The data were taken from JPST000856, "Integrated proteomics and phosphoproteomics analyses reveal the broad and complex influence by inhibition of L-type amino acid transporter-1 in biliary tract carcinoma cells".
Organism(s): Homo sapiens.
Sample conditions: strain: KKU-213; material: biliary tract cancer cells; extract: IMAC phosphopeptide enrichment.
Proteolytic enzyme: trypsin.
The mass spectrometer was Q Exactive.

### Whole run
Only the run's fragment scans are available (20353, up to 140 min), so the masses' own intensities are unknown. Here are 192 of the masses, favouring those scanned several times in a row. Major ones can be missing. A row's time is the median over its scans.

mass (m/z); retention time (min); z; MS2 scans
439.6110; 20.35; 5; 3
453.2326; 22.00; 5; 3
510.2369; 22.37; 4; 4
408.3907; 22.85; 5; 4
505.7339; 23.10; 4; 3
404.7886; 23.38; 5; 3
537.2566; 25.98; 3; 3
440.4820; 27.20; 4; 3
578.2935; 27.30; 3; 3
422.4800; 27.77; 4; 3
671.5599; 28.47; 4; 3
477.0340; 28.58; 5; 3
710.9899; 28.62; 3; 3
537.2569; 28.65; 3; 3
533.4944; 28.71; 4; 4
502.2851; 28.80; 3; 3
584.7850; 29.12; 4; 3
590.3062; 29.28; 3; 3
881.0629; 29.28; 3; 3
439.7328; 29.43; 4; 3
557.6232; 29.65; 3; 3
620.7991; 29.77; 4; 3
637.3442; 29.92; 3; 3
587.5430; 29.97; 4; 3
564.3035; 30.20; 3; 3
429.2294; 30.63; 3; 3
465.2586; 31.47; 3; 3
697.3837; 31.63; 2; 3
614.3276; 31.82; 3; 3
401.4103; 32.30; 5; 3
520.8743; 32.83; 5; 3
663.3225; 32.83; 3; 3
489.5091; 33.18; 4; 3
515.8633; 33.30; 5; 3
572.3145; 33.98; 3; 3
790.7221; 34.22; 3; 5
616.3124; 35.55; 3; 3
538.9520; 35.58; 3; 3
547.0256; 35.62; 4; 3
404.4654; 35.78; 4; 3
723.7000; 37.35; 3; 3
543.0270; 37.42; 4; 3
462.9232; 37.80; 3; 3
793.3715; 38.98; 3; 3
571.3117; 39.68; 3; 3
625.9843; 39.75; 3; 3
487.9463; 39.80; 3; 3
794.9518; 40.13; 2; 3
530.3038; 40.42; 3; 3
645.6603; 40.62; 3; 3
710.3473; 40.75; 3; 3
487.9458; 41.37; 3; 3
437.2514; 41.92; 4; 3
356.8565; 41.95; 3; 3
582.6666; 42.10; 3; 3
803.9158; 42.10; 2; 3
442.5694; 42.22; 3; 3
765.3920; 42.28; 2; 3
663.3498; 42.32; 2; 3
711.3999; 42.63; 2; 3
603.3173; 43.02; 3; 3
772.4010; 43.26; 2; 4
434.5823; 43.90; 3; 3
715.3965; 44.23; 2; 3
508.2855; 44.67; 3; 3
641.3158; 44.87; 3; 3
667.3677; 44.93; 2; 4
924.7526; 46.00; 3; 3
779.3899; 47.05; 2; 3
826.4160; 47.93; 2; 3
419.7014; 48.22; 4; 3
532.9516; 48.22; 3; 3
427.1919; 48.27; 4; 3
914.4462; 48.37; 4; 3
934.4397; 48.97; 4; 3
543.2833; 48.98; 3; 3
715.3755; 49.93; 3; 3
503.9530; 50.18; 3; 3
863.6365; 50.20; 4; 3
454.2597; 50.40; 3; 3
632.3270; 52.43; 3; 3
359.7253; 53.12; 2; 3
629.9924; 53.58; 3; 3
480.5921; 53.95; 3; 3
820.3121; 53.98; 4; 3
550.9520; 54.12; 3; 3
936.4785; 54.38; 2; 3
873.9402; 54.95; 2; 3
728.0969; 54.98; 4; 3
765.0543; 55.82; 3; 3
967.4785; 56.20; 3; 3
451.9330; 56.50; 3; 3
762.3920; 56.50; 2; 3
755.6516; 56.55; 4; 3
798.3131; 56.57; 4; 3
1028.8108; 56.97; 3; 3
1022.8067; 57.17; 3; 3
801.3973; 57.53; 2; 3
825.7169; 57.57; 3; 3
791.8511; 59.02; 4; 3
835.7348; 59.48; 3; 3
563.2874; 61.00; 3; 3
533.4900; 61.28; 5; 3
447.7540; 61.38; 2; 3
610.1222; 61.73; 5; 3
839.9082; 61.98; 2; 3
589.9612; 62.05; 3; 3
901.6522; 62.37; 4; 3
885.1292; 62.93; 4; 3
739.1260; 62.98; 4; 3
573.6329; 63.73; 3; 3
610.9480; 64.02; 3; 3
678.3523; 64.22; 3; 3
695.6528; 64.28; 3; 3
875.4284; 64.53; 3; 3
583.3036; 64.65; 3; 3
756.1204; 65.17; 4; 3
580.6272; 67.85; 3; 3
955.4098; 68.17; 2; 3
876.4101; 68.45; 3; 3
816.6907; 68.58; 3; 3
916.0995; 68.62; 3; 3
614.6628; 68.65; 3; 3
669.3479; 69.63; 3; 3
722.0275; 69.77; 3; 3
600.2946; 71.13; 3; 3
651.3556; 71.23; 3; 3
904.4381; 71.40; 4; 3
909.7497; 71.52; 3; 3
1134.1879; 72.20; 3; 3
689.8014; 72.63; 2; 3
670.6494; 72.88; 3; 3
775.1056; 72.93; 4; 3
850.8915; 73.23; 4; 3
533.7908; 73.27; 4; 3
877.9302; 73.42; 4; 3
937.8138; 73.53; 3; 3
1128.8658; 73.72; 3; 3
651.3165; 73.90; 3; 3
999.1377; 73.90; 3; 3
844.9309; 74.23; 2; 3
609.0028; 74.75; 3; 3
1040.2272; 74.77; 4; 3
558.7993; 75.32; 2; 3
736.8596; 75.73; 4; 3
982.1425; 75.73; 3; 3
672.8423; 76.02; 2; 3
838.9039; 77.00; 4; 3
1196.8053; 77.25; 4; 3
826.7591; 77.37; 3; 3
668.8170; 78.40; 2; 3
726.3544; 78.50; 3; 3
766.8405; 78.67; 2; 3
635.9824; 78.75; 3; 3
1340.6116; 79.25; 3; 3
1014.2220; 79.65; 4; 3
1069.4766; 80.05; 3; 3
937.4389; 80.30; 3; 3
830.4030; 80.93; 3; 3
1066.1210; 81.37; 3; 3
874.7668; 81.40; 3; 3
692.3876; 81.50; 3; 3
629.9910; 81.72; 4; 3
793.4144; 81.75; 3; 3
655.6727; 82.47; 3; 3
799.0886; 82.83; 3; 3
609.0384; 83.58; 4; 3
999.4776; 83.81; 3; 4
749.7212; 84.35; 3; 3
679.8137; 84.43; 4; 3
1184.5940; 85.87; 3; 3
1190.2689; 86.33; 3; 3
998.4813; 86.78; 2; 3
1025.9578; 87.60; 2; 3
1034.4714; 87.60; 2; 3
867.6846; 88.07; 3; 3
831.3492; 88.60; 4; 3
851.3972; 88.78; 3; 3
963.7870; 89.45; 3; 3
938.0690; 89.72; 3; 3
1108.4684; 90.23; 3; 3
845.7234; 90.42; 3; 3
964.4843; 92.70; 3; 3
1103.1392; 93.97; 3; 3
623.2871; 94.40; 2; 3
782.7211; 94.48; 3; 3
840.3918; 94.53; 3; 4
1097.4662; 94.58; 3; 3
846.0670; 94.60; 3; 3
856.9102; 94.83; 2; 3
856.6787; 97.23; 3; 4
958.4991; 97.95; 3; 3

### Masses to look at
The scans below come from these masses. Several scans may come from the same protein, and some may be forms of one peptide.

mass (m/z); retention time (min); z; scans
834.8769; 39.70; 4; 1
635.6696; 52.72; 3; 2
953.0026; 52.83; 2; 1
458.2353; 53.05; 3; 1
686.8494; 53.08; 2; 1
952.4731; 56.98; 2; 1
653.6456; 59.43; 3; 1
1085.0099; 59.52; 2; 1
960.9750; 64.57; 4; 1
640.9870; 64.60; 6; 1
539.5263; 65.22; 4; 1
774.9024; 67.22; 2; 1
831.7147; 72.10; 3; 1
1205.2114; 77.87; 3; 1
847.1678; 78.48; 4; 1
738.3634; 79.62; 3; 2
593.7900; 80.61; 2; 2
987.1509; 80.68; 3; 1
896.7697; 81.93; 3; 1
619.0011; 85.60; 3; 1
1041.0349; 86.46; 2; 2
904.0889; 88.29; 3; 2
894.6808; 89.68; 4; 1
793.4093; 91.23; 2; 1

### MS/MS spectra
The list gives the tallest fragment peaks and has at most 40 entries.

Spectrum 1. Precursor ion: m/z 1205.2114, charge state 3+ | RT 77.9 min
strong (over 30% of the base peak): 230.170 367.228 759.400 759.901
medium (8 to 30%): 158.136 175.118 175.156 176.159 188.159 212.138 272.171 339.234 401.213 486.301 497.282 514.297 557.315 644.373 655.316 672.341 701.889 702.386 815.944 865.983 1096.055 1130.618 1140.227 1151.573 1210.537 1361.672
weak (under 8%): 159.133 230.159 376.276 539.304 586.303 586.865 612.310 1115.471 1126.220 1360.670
Match: [+229.1629]-HFSTLK[+229.1629]DDDLVEFS[+79.9663]DLES[+79.9663]EDDERPR picked at isotope +1, confident, 99%
Ions assigned: 175.118 is y1 | 230.170 is cleaved tag | 272.171 is y2 | 339.234 is a1 | 367.228 is b1 | 486.301 is a2 | 514.297 is b2 | 539.304 is y4-H2O | 557.315 is y4 | 586.865 is b6 2+ | 644.373 is b7 2+ | 655.316 is y5-NH3 | 672.341 is y5 | 701.889 is b8 2+ | 702.386 is b8 2+ iso1 | 759.400 is b9 2+ | 759.901 is b9 2+ iso1 | 815.944 is b10 2+

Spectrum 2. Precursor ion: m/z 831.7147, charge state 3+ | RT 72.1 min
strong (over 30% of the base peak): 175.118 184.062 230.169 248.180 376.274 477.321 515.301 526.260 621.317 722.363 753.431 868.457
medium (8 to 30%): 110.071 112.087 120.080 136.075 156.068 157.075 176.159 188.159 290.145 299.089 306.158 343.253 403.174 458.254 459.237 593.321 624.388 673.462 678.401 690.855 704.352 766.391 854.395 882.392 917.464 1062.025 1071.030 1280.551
Match: [+229.1629]-LGDMRN[+0.9840]S[+79.9663]AT[+79.9663]FK[+229.1629]SFEDR, possible, 45%
Ions assigned: 112.087 is imm. R-NH3 | 120.080 is imm. F | 175.118 is y1 | 230.169 is cleaved tag | 290.145 is y2 | 343.253 is b1 | 403.174 is DMR internal | 459.237 is b6 2+ | 515.301 is b3 | 917.464 is b6

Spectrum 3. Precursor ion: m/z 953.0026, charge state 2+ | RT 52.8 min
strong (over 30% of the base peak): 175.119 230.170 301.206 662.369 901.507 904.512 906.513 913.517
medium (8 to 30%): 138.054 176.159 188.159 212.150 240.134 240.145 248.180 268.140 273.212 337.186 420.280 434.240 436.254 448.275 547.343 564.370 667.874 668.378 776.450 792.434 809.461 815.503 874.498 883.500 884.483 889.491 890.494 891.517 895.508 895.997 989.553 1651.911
Match: [+229.1629]-AFVDRT[+79.9663]PPPAAVAQR, confident, 99%
Ions assigned: 175.119 is y1 | 230.170 is cleaved tag | 240.134 is PAA internal | 273.212 is a1 | 301.206 is b1 | 337.186 is PPAA internal | 420.280 is a2 | 434.240 is PPPAA internal | 436.254 is PPAAV internal | 448.275 is b2 | 547.343 is b3 | 662.369 is b4 | 667.874 is b11-H3PO4 2+ | 668.378 is b11-H3PO4 2+ iso1 | 792.434 is y8-NH3 | 809.461 is y8 | 889.491 is y9-NH3 | 890.494 is y9-NH3 iso1 | 901.507 is b6-H3PO4 | 906.513 is y9 | 989.553 is y10-H3PO4

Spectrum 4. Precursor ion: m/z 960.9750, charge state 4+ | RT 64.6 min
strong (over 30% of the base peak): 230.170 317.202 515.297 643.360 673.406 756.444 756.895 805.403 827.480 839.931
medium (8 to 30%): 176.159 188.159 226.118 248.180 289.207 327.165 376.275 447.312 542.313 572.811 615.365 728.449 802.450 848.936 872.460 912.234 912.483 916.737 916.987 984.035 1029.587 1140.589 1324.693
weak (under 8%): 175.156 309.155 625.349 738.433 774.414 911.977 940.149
Match: [+229.1629]-SPQTLAPVGEDAMK[+229.1629]T[+79.9663]PS[+79.9663]PAAEDAREPEAK[+229.1629], confident, 99%
Ions assigned: 226.118 is PQ internal | 230.170 is cleaved tag | 289.207 is a1 | 309.155 is PQT-H2O internal | 317.202 is b1 | 327.165 is PQT internal | 376.275 is y1 | 447.312 is y2 | 515.297 is y7 2+ | 542.313 is b3 | 572.811 is y8 2+ | 615.365 is a4 | 625.349 is b4-H2O | 643.360 is b4 | 673.406 is y4 | 728.449 is a5 | 738.433 is b5-H2O | 756.444 is b5 | 756.895 is y12 2+ | 802.450 is y5 | 827.480 is b6 | 839.931 is y14-H3PO4 2+ | 984.035 is b15-H3PO4 2+ | 1029.587 is y7 | 1324.693 is b11

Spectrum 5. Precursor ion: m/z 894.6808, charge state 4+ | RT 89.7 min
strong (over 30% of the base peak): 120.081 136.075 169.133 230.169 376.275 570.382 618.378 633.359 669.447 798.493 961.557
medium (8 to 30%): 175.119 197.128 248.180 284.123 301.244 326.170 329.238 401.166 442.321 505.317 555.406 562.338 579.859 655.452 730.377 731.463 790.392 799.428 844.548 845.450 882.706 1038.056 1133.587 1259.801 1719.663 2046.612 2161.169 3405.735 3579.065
Match: [+229.1629]-VLLNEYNGIDLPVENPADGTRS[+79.9663]PS[+79.9663]PC[+57.0215]K[+229.1629] picked at isotope +2, likely, 65%; else [+229.1629]-VLLNEYN[+0.9840]GIDLPVENPADGT[+79.9663]RS[+79.9663]PSPC[+57.0215]K[+229.1629] picked at isotope +1, unlikely, 10%; else [+229.1629]-VLLNEYNGIDLPVENPADGT[+79.9663]RSPS[+79.9663]PC[+57.0215]K[+229.1629] picked at isotope +2, unlikely, 10%
Ions assigned for the leading candidate: 136.075 is imm. Y | 230.169 is cleaved tag | 284.123 is PAD internal | 301.244 is a1 | 326.170 is DLP internal | 329.238 is b1 | 376.275 is y1 | 442.321 is b2 | 555.406 is b3 | 633.359 is y3 | 669.447 is b4 | 798.493 is b5 | 799.428 is y5-H3PO4 | 961.557 is b6

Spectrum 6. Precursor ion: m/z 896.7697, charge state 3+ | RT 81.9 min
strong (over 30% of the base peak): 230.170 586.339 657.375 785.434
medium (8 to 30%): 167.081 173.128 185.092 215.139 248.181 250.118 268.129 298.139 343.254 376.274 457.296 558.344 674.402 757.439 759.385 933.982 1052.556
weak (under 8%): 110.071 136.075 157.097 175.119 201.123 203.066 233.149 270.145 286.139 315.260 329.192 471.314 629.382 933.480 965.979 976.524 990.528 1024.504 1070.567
Match: [+229.1629]-LNEAQPSTIATSM[+15.9949]RDS[+79.9663]LIDSLT, unlikely, 25%; else [+229.1629]-LNEAQPSTIATSM[+15.9949]RDSLIDS[+79.9663]LT, unlikely, 25%; else [+229.1629]-LNEAQPSTIATS[+79.9663]M[+15.9949]RDSLIDSLT, unlikely, 20%; else [+229.1629]-LNEAQPSTIAT[+79.9663]SM[+15.9949]RDSLIDSLT, unlikely, 15%
Ions assigned for the leading candidate: 157.097 is PS-CO internal | 167.081 is PS-H2O internal | 173.128 is SL-CO internal | 185.092 is PS internal | 201.123 is SL internal | 203.066 is DS internal | 215.139 is y2-H2O | 230.170 is cleaved tag | 233.149 is y2 | 268.129 is PST-H2O internal | 286.139 is PST internal | 315.260 is a1 | 343.254 is b1 | 457.296 is b2 | 558.344 is a3 | 586.339 is b3 | 629.382 is a4 | 657.375 is b4 | 757.439 is a5 | 785.434 is b5 | 1052.556 is b8-H2O | 1070.567 is b8

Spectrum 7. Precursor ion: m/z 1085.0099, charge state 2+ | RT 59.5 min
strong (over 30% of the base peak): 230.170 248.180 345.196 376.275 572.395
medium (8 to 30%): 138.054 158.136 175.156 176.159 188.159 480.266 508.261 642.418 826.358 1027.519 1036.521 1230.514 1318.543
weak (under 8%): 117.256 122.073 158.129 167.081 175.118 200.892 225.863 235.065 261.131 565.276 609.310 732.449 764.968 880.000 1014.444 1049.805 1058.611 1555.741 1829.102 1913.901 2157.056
Match: [+229.1629]-DYTGC[+57.0215]STSESLS[+79.9663]PVK[+229.1629], probable, 85%; else [+229.1629]-DYTGC[+57.0215]STSES[+79.9663]LSPVK[+229.1629], unlikely, 10%
Ions assigned for the leading candidate: 230.170 is cleaved tag | 345.196 is b1 | 376.275 is y1 | 480.266 is a2 | 508.261 is b2 | 572.395 is y3 | 609.310 is b3 | 826.358 is b5 | 1014.444 is b7 | 1230.514 is b9

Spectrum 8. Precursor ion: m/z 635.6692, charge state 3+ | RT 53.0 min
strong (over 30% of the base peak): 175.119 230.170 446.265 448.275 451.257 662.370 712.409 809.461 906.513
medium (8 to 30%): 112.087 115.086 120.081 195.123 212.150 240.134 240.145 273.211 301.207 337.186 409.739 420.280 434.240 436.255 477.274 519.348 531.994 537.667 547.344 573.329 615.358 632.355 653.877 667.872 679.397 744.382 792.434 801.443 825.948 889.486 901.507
Same neutral mass as scan 3, in a different charge state and at about the same time. The peaks in common include scan 3's b1, b2, b3, b4, y1, y8 and y9.
Match: [+229.1629]-AFVDRT[+79.9663]PPPAAVAQR, confident, 99%
Ions assigned: 112.087 is imm. R-NH3 | 120.081 is imm. F | 175.119 is y1 | 230.170 is cleaved tag | 240.134 is PAA internal | 273.211 is a1 | 301.207 is b1 | 337.186 is PPAA internal | 409.739 is b5 2+ | 420.280 is a2 | 434.240 is PPPAA internal | 436.255 is PPAAV internal | 448.275 is b2 | 451.257 is b6-H3PO4 2+ | 519.348 is a3 | 547.344 is b3 | 573.329 is y11-H3PO4 2+ | 615.358 is y6 | 632.355 is b10-H3PO4 2+ | 662.370 is b4 | 667.872 is b11-H3PO4 2+ | 712.409 is y7 | 792.434 is y8-NH3 | 801.443 is b5-NH3 | 809.461 is y8 | 889.486 is y9-NH3 | 901.507 is b6-H3PO4 | 906.513 is y9

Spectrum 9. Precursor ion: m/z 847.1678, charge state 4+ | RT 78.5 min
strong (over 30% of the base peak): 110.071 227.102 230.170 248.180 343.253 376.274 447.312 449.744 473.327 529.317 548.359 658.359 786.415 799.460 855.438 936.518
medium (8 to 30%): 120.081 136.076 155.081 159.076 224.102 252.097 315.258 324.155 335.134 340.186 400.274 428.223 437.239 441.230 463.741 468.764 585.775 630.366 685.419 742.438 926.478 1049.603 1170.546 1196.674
Match: [+229.1629]-IGEEQS[+79.9663]AEDAEDGPPELLFIHGGHTAK[+229.1629], confident, 99%
Ions assigned: 110.071 is imm. H | 120.081 is imm. F | 155.081 is GP internal | 227.102 is PE internal | 230.170 is cleaved tag | 315.258 is a1 | 324.155 is PPE internal | 340.186 is PEL internal | 343.253 is b1 | 376.274 is y1 | 400.274 is b2 | 437.239 is PPEL internal | 447.312 is y2 | 468.764 is y7 2+ | 529.317 is b3 | 548.359 is y3 | 630.366 is a4 | 658.359 is b4 | 685.419 is y4 | 742.438 is y5 | 786.415 is b5 | 799.460 is y6 | 855.438 is b6-H3PO4 | 926.478 is b7-H3PO4 | 936.518 is y7 | 1049.603 is y8 | 1170.546 is b9-H3PO4 | 1196.674 is y9

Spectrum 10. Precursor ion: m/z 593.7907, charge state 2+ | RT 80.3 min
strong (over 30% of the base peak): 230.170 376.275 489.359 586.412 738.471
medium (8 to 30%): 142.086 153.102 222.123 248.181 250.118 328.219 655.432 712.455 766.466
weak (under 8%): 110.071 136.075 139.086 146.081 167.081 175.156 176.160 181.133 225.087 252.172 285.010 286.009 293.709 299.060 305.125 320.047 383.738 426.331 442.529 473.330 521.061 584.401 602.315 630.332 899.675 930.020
Match: no peptide assigned

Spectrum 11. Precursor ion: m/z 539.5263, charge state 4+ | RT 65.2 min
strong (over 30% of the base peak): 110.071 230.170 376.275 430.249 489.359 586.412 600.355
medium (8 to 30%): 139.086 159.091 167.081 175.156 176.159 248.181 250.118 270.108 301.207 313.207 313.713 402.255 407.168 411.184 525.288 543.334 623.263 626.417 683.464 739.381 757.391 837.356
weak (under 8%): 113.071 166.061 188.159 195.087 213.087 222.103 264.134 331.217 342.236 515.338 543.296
Match: no confident match

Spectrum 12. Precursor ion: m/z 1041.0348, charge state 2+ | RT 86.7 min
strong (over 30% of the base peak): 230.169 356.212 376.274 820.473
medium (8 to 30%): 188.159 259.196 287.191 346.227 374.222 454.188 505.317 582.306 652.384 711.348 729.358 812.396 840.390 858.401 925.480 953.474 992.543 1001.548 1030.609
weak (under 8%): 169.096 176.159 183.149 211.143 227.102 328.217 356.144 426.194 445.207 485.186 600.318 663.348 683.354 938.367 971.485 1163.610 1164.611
Match: [+229.1629]-GS[+79.9663]PEEELPLPAFEK[+229.1629], confident, 99%
Ions assigned: 169.096 is PA internal | 183.149 is LP-CO internal | 211.143 is LP internal | 227.102 is PE internal | 230.169 is cleaved tag | 259.196 is a1 | 287.191 is b1 | 356.144 is PEE internal | 356.212 is b2-H3PO4 | 376.274 is y1 | 426.194 is a2 | 445.207 is PAFE internal | 454.188 is b2 | 485.186 is PEEE internal | 505.317 is y2 | 582.306 is b4-H3PO4 | 652.384 is y3 | 711.348 is b5-H3PO4 | 820.473 is y5 | 840.390 is b6-H3PO4 | 938.367 is b6 | 953.474 is b7-H3PO4 | 1030.609 is y7 | 1163.610 is b9-H3PO4 | 1164.611 is b9-H3PO4 iso1

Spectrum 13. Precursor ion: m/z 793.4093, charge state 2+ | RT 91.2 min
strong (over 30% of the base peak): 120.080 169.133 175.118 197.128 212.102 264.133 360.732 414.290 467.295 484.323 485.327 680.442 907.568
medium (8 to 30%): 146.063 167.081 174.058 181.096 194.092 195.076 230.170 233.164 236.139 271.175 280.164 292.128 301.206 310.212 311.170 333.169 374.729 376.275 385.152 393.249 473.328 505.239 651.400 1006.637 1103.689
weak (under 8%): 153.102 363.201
Match: [+42.0106]-MQT[+79.9663]PVNIPVPVLR, confident, 99%
Ions assigned: 146.063 is a1 | 174.058 is b1 | 175.118 is y1 | 271.175 is y2-NH3 | 310.212 is IPV internal | 311.170 is PVN internal | 385.152 is b3-H3PO4 | 393.249 is PVPV internal | 467.295 is y4-NH3 | 484.323 is y4 | 680.442 is y6 | 907.568 is y8 | 1006.637 is y9 | 1103.689 is y10

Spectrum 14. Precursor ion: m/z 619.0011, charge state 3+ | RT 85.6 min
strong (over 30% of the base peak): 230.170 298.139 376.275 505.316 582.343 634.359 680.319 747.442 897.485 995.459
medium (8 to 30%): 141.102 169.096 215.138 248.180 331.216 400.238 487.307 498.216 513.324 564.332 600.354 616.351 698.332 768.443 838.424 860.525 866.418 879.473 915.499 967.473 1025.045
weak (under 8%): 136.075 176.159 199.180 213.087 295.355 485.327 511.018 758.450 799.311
Match: [+229.1629]-TS[+79.9663]LSPAEILEEK[+229.1629], confident, 98%
Ions assigned: 141.102 is PA-CO internal | 169.096 is PA internal | 230.170 is cleaved tag | 298.139 is PAE internal | 331.216 is b1 | 376.275 is y1 | 400.238 is b2-H3PO4 | 487.307 is y2-H2O | 498.216 is b2 | 505.316 is y2 | 513.324 is b3-H3PO4 | 600.354 is b4-H3PO4 | 616.351 is y3-H2O | 634.359 is y3 | 680.319 is b4-H2O | 698.332 is b4 | 747.442 is y4 | 768.443 is b6-H3PO4 | 838.424 is a6 | 860.525 is y5 | 866.418 is b6 | 897.485 is b7-H3PO4 | 995.459 is b7

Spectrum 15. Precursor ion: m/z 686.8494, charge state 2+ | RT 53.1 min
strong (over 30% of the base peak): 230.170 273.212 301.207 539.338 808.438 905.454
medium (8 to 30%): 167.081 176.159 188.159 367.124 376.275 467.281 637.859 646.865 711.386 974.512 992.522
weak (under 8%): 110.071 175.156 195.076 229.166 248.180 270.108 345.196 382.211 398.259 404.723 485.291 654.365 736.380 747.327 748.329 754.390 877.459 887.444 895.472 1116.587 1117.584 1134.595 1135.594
Match: [+229.1629]-APS[+79.9663]PGDYK[+229.1629], confident, 99%
Ions assigned: 230.170 is cleaved tag | 270.108 is PGD internal | 273.212 is a1 | 301.207 is b1 | 376.275 is y1 | 398.259 is b2 | 404.723 is y5 2+ | 467.281 is b3-H3PO4 | 539.338 is y2 | 637.859 is p-H3PO4 2+ | 654.365 is y3 | 711.386 is y4 | 736.380 is b6-H3PO4 | 808.438 is y5 | 877.459 is y6-H3PO4 | 974.512 is y7-H3PO4

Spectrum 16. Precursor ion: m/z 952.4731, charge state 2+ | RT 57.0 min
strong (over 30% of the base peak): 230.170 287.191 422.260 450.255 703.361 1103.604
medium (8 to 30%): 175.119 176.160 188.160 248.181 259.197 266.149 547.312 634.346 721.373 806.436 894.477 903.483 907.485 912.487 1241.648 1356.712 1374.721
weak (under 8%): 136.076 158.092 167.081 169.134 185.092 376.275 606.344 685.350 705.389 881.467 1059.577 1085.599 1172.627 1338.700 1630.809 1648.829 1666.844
Match: [+229.1629]-GYPSS[+79.9663]PVTTASGTTLR, confident, 98%
Ions assigned: 136.076 is imm. Y | 158.092 is y1-NH3 | 167.081 is PS-H2O internal | 175.119 is y1 | 185.092 is PS internal | 230.170 is cleaved tag | 259.197 is a1 | 287.191 is b1 | 422.260 is a2 | 450.255 is b2 | 547.312 is b3 | 606.344 is a4 | 634.346 is b4 | 703.361 is b5-H3PO4 | 705.389 is y7 | 806.436 is y8 | 903.483 is p-H3PO4 2+ | 907.485 is y9 | 1085.599 is y11-H2O | 1103.604 is y11 | 1356.712 is y14-H3PO4

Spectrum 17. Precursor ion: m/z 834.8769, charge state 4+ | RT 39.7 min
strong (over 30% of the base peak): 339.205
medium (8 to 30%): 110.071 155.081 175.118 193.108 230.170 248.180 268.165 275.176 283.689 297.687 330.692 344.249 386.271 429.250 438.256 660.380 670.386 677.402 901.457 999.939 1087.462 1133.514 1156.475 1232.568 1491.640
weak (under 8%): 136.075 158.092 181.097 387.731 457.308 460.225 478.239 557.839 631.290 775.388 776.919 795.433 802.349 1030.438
Match: [+229.1629]-RAHT[+79.9663]PTPGIYMGRPTHS[+79.9663]GGGGGGGGGGGGGGGGR, likely, 65%; else [+229.1629]-RAHT[+79.9663]PTPGIYMGRPT[+79.9663]HSGGGGGGGGGGGGGGGGR, unlikely, 15%; else [+229.1629]-RAHT[+79.9663]PT[+79.9663]PGIYMGRPTHSGGGGGGGGGGGGGGGGR, unlikely, 5%
Ions assigned for the leading candidate: 110.071 is imm. H | 136.075 is imm. Y | 155.081 is PG internal | 158.092 is y1-NH3 | 175.118 is y1 | 230.170 is cleaved tag | 268.165 is PGI internal | 297.687 is b3 2+ | 339.205 is b4-H3PO4 2+ | 386.271 is b1 | 387.731 is b5-H3PO4 2+ | 438.256 is b6-H3PO4 2+ | 457.308 is b2 | 460.225 is y6 | 478.239 is b6-H2O 2+ | 631.290 is y9 | 677.402 is b4-H3PO4 | 775.388 is b4 | 802.349 is y12 | 999.939 is y25-H3PO4 2+ | 1030.438 is y16 | 1087.462 is y17 | 1133.514 is y28-H3PO4 2+ | 1156.475 is y18-H3PO4 | 1232.568 is y30-H3PO4 2+ | 1491.640 is y21-H3PO4

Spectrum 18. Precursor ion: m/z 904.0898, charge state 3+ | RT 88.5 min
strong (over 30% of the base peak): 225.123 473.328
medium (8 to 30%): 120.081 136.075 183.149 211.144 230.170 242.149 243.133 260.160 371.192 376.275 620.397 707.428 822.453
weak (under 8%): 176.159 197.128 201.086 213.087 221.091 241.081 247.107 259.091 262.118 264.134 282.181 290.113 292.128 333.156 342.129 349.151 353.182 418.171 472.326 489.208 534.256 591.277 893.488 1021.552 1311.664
Match: [+42.0106]-SLQYGAEET[+79.9663]PLAGSYGAADSFPK[+229.1629], possible, 60%; else [+42.0106]-SLQYGAEETPLAGS[+79.9663]YGAADSFPK[+229.1629], unlikely, 25%; else [+42.0106]-SLQYGAEETPLAGSY[+79.9663]GAADSFPK[+229.1629], unlikely, 15%
Ions assigned for the leading candidate: 120.081 is imm. F | 136.075 is imm. Y | 183.149 is PL-CO internal | 201.086 is AE internal | 211.144 is PL internal | 221.091 is YG internal | 225.123 is b2-H2O | 230.170 is cleaved tag | 241.081 is EE-H2O internal | 242.149 is LQ internal | 243.133 is b2 | 259.091 is EE internal | 264.134 is QY-CO internal | 282.181 is PLA internal | 292.128 is QY internal | 349.151 is QYG internal | 353.182 is b3-H2O | 371.192 is b3 | 376.275 is y1 | 473.328 is y2 | 534.256 is b4 | 591.277 is b5 | 620.397 is y3 | 707.428 is y4 | 822.453 is y5 | 893.488 is y6 | 1021.552 is y8

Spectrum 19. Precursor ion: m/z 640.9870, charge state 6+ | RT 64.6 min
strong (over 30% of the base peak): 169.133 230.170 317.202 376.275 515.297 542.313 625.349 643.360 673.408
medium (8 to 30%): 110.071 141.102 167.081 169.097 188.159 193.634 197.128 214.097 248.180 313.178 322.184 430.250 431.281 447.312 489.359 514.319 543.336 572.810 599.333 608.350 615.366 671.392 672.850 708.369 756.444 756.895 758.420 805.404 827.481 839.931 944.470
Same neutral mass as scan 4, at another charge and at about the same time. Shared peaks include that scan's b5, b6, y1, y2, y4, y7 2+, y8 2+ and y12 2+.
Match: [+229.1629]-SPQTLAPVGEDAMK[+229.1629]T[+79.9663]PS[+79.9663]PAAEDAREPEAK[+229.1629], confident, 99%
Ions assigned: 141.102 is AP-CO internal | 169.097 is AP internal | 169.133 is PV-CO internal | 197.128 is PV internal | 230.170 is cleaved tag | 317.202 is b1 | 376.275 is y1 | 447.312 is y2 | 514.319 is a3 | 515.297 is y7 2+ | 542.313 is b3 | 572.810 is y8 2+ | 615.366 is a4 | 625.349 is b4-H2O | 643.360 is b4 | 672.850 is y10 2+ | 673.408 is y4 | 708.369 is y11 2+ | 756.444 is b5 | 756.895 is y12 2+ | 827.481 is b6 | 839.931 is y14-H3PO4 2+

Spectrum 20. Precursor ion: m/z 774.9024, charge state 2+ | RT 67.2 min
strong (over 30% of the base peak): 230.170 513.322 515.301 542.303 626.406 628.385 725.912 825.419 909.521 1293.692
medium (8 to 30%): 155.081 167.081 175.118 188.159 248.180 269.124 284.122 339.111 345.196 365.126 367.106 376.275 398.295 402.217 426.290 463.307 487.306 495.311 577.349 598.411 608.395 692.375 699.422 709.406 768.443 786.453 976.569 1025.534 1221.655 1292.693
Match: [+229.1629]-PVSIPADLQGS[+79.9663]R, probable, 90%
Ions assigned: 175.118 is y1 | 230.170 is cleaved tag | 284.122 is PAD internal | 398.295 is a2 | 426.290 is b2 | 495.311 is b3-H2O | 513.322 is b3 | 542.303 is y5-H3PO4 | 598.411 is a4 | 608.395 is b4-H2O | 626.406 is b4 | 725.912 is p-H3PO4 2+ | 825.419 is y8-H3PO4 | 909.521 is b7 | 1025.534 is y10-H3PO4

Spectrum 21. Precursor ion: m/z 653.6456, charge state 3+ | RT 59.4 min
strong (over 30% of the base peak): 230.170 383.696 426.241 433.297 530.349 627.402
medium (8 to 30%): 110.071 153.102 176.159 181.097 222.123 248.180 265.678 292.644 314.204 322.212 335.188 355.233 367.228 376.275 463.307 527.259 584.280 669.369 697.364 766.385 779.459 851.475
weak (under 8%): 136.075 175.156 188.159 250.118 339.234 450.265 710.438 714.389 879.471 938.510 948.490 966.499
Match: [+229.1629]-HC[+57.0215]GLS[+79.9663]LSST[+79.9663]PPGK[+229.1629], likely, 80%; else [+229.1629]-HC[+57.0215]GLS[+79.9663]LSS[+79.9663]TPPGK[+229.1629], unlikely, 15%
Ions assigned for the leading candidate: 110.071 is imm. H | 230.170 is cleaved tag | 265.678 is y3 2+ | 292.644 is b3 2+ | 314.204 is y4 2+ | 339.234 is a1 | 367.228 is b1 | 376.275 is y1 | 383.696 is b5-H3PO4 2+ | 433.297 is y2 | 527.259 is b2 | 530.349 is y3 | 584.280 is b3 | 627.402 is y4 | 669.369 is a4 | 697.364 is b4 | 710.438 is y5-H3PO4 | 766.385 is b5-H3PO4 | 879.471 is b6-H3PO4 | 966.499 is b7-H3PO4

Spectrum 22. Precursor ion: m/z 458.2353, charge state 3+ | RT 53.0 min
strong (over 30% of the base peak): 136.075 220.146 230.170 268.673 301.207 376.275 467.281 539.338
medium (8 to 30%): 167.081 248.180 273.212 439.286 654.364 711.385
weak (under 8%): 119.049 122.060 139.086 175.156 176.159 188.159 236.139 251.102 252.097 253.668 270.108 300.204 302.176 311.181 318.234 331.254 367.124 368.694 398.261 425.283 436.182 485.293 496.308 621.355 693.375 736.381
The same neutral mass as scan 15, at another charge and at about the same time. Recurring here: that scan's b1, b2, y1, y2, y3 and y4.
Match: [+229.1629]-APS[+79.9663]PGDYK[+229.1629], confident, 99%
Ions assigned: 136.075 is imm. Y | 230.170 is cleaved tag | 270.108 is PGD internal | 273.212 is a1 | 301.207 is b1 | 376.275 is y1 | 398.261 is b2 | 467.281 is b3-H3PO4 | 539.338 is y2 | 621.355 is b5-H3PO4 | 654.364 is y3 | 693.375 is y4-H2O | 711.385 is y4 | 736.381 is b6-H3PO4

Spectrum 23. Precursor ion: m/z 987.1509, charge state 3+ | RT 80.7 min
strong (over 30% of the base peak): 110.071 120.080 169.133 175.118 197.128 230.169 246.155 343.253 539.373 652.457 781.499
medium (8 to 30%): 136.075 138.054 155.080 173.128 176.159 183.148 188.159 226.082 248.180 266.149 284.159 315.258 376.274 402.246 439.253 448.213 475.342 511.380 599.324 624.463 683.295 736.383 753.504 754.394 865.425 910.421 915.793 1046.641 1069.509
Match: [+229.1629]-LPVIEPVSINEENEGFEHNT[+79.9663]QVR, probable, 90%
Ions assigned: 110.071 is imm. H | 120.080 is imm. F | 169.133 is PV-CO internal | 175.118 is y1 | 197.128 is PV internal | 230.169 is cleaved tag | 266.149 is PVS-H2O internal | 284.159 is PVS internal | 315.258 is a1 | 343.253 is b1 | 402.246 is y3 | 439.253 is PVIE internal | 511.380 is a3 | 539.373 is b3 | 599.324 is y5-H3PO4 | 624.463 is a4 | 652.457 is b4 | 736.383 is y6-H3PO4 | 753.504 is a5 | 781.499 is b5 | 865.425 is y7-H3PO4 | 1046.641 is b8-H2O | 1069.509 is y9-H3PO4

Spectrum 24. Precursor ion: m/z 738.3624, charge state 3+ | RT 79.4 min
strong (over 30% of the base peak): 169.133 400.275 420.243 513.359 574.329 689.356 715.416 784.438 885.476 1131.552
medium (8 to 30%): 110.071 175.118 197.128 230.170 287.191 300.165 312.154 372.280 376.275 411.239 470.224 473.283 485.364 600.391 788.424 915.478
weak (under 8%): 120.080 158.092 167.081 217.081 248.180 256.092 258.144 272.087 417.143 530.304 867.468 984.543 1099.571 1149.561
Match: [+229.1629]-GLLSDS[+79.9663]MTDVPVDTGVAAR, probable, 90%; else [+229.1629]-GLLSDSMT[+79.9663]DVPVDTGVAAR, unlikely, 10%
Ions assigned for the leading candidate: 158.092 is y1-NH3 | 169.133 is VP-CO internal | 175.118 is y1 | 197.128 is VP internal | 217.081 is TD internal | 230.170 is cleaved tag | 258.144 is TGV internal | 287.191 is b1 | 300.165 is y3-NH3 | 312.154 is DVP internal | 372.280 is a2 | 400.275 is b2 | 470.224 is PVDTG internal | 473.283 is y5 | 485.364 is a3 | 513.359 is b3 | 574.329 is y6 | 600.391 is b4 | 689.356 is y7 | 715.416 is b5 | 784.438 is b6-H3PO4 | 788.424 is y8 | 867.468 is y9-H2O | 885.476 is y9 | 915.478 is b7-H3PO4 | 984.543 is y10 | 1099.571 is y11 | 1131.552 is b9-H3PO4

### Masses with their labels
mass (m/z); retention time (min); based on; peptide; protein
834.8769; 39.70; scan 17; [+229.1629]-RAHT[+79.9663]PTPGIYMGRPTHS[+79.9663]GGGGGGGGGGGGGGGGR (site uncertain); TRA2A
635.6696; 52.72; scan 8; [+229.1629]-AFVDRT[+79.9663]PPPAAVAQR; TJAP1
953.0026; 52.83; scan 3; [+229.1629]-AFVDRT[+79.9663]PPPAAVAQR; TJAP1
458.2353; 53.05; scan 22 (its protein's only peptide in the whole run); [+229.1629]-APS[+79.9663]PGDYK[+229.1629]; MLLT6 (rests on one peptide)
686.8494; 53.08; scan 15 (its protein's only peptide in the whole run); [+229.1629]-APS[+79.9663]PGDYK[+229.1629]; MLLT6 (rests on one peptide)
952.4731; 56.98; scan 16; [+229.1629]-GYPSS[+79.9663]PVTTASGTTLR; CHD8
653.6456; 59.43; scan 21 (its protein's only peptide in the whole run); [+229.1629]-HC[+57.0215]GLS[+79.9663]LSST[+79.9663]PPGK[+229.1629] (site uncertain); CENPU (rests on one peptide)
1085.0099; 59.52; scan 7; [+229.1629]-DYTGC[+57.0215]STSESLS[+79.9663]PVK[+229.1629] (site uncertain); MPZL1
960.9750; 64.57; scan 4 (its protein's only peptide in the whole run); [+229.1629]-SPQTLAPVGEDAMK[+229.1629]T[+79.9663]PS[+79.9663]PAAEDAREPEAK[+229.1629]; SYMPK (rests on one peptide)
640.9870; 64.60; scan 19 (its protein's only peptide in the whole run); [+229.1629]-SPQTLAPVGEDAMK[+229.1629]T[+79.9663]PS[+79.9663]PAAEDAREPEAK[+229.1629]; SYMPK (rests on one peptide)
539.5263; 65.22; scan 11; not assigned; -
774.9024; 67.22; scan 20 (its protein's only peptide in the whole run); [+229.1629]-PVSIPADLQGS[+79.9663]R; APBB2 (rests on one peptide)
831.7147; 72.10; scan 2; [+229.1629]-LGDMRN[+0.9840]S[+79.9663]AT[+79.9663]FK[+229.1629]SFEDR (only a guess); TPD52L2, if the peptide is right
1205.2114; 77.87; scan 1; [+229.1629]-HFSTLK[+229.1629]DDDLVEFS[+79.9663]DLES[+79.9663]EDDERPR picked at isotope +1; CHD8
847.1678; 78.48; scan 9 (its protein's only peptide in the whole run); [+229.1629]-IGEEQS[+79.9663]AEDAEDGPPELLFIHGGHTAK[+229.1629]; RBBP7 (rests on one peptide)
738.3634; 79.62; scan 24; [+229.1629]-GLLSDS[+79.9663]MTDVPVDTGVAAR (site uncertain); TPD52L2
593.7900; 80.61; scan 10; not assigned; -
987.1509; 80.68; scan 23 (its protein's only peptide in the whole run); [+229.1629]-LPVIEPVSINEENEGFEHNT[+79.9663]QVR; NSMCE4A (rests on one peptide)
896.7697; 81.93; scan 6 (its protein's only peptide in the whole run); [+229.1629]-LNEAQPSTIATSM[+15.9949]RDS[+79.9663]LIDSLT (site uncertain); EIF6 (rests on one peptide)
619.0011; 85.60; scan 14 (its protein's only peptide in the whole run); [+229.1629]-TS[+79.9663]LSPAEILEEK[+229.1629]; BICDL2 (rests on one peptide)
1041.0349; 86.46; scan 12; [+229.1629]-GS[+79.9663]PEEELPLPAFEK[+229.1629]; TJAP1
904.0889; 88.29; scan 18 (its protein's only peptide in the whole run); [+42.0106]-SLQYGAEET[+79.9663]PLAGSYGAADSFPK[+229.1629] (site uncertain); RRAGC (rests on one peptide)
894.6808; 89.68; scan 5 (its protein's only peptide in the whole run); [+229.1629]-VLLNEYNGIDLPVENPADGTRS[+79.9663]PS[+79.9663]PC[+57.0215]K[+229.1629] picked at isotope +2 (modification uncertain); PRDM2 (rests on one peptide)
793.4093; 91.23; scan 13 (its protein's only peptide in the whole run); [+42.0106]-MQT[+79.9663]PVNIPVPVLR; GEMIN7 (rests on one peptide)

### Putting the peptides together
- Scans 1 and 16: 2 peptides of Chromodomain-helicase-DNA-binding protein 8 (CHD8, Q9HCK8). These scans cover residues 1407-1431 and 2515-2530 of its 2581 residues.
- Scans 3, 8 and 12: 2 peptides of Tight junction-associated protein 1 (TJAP1, Q5JTD0). These scans cover residues 299-312 and 417-431 of its 557 residues.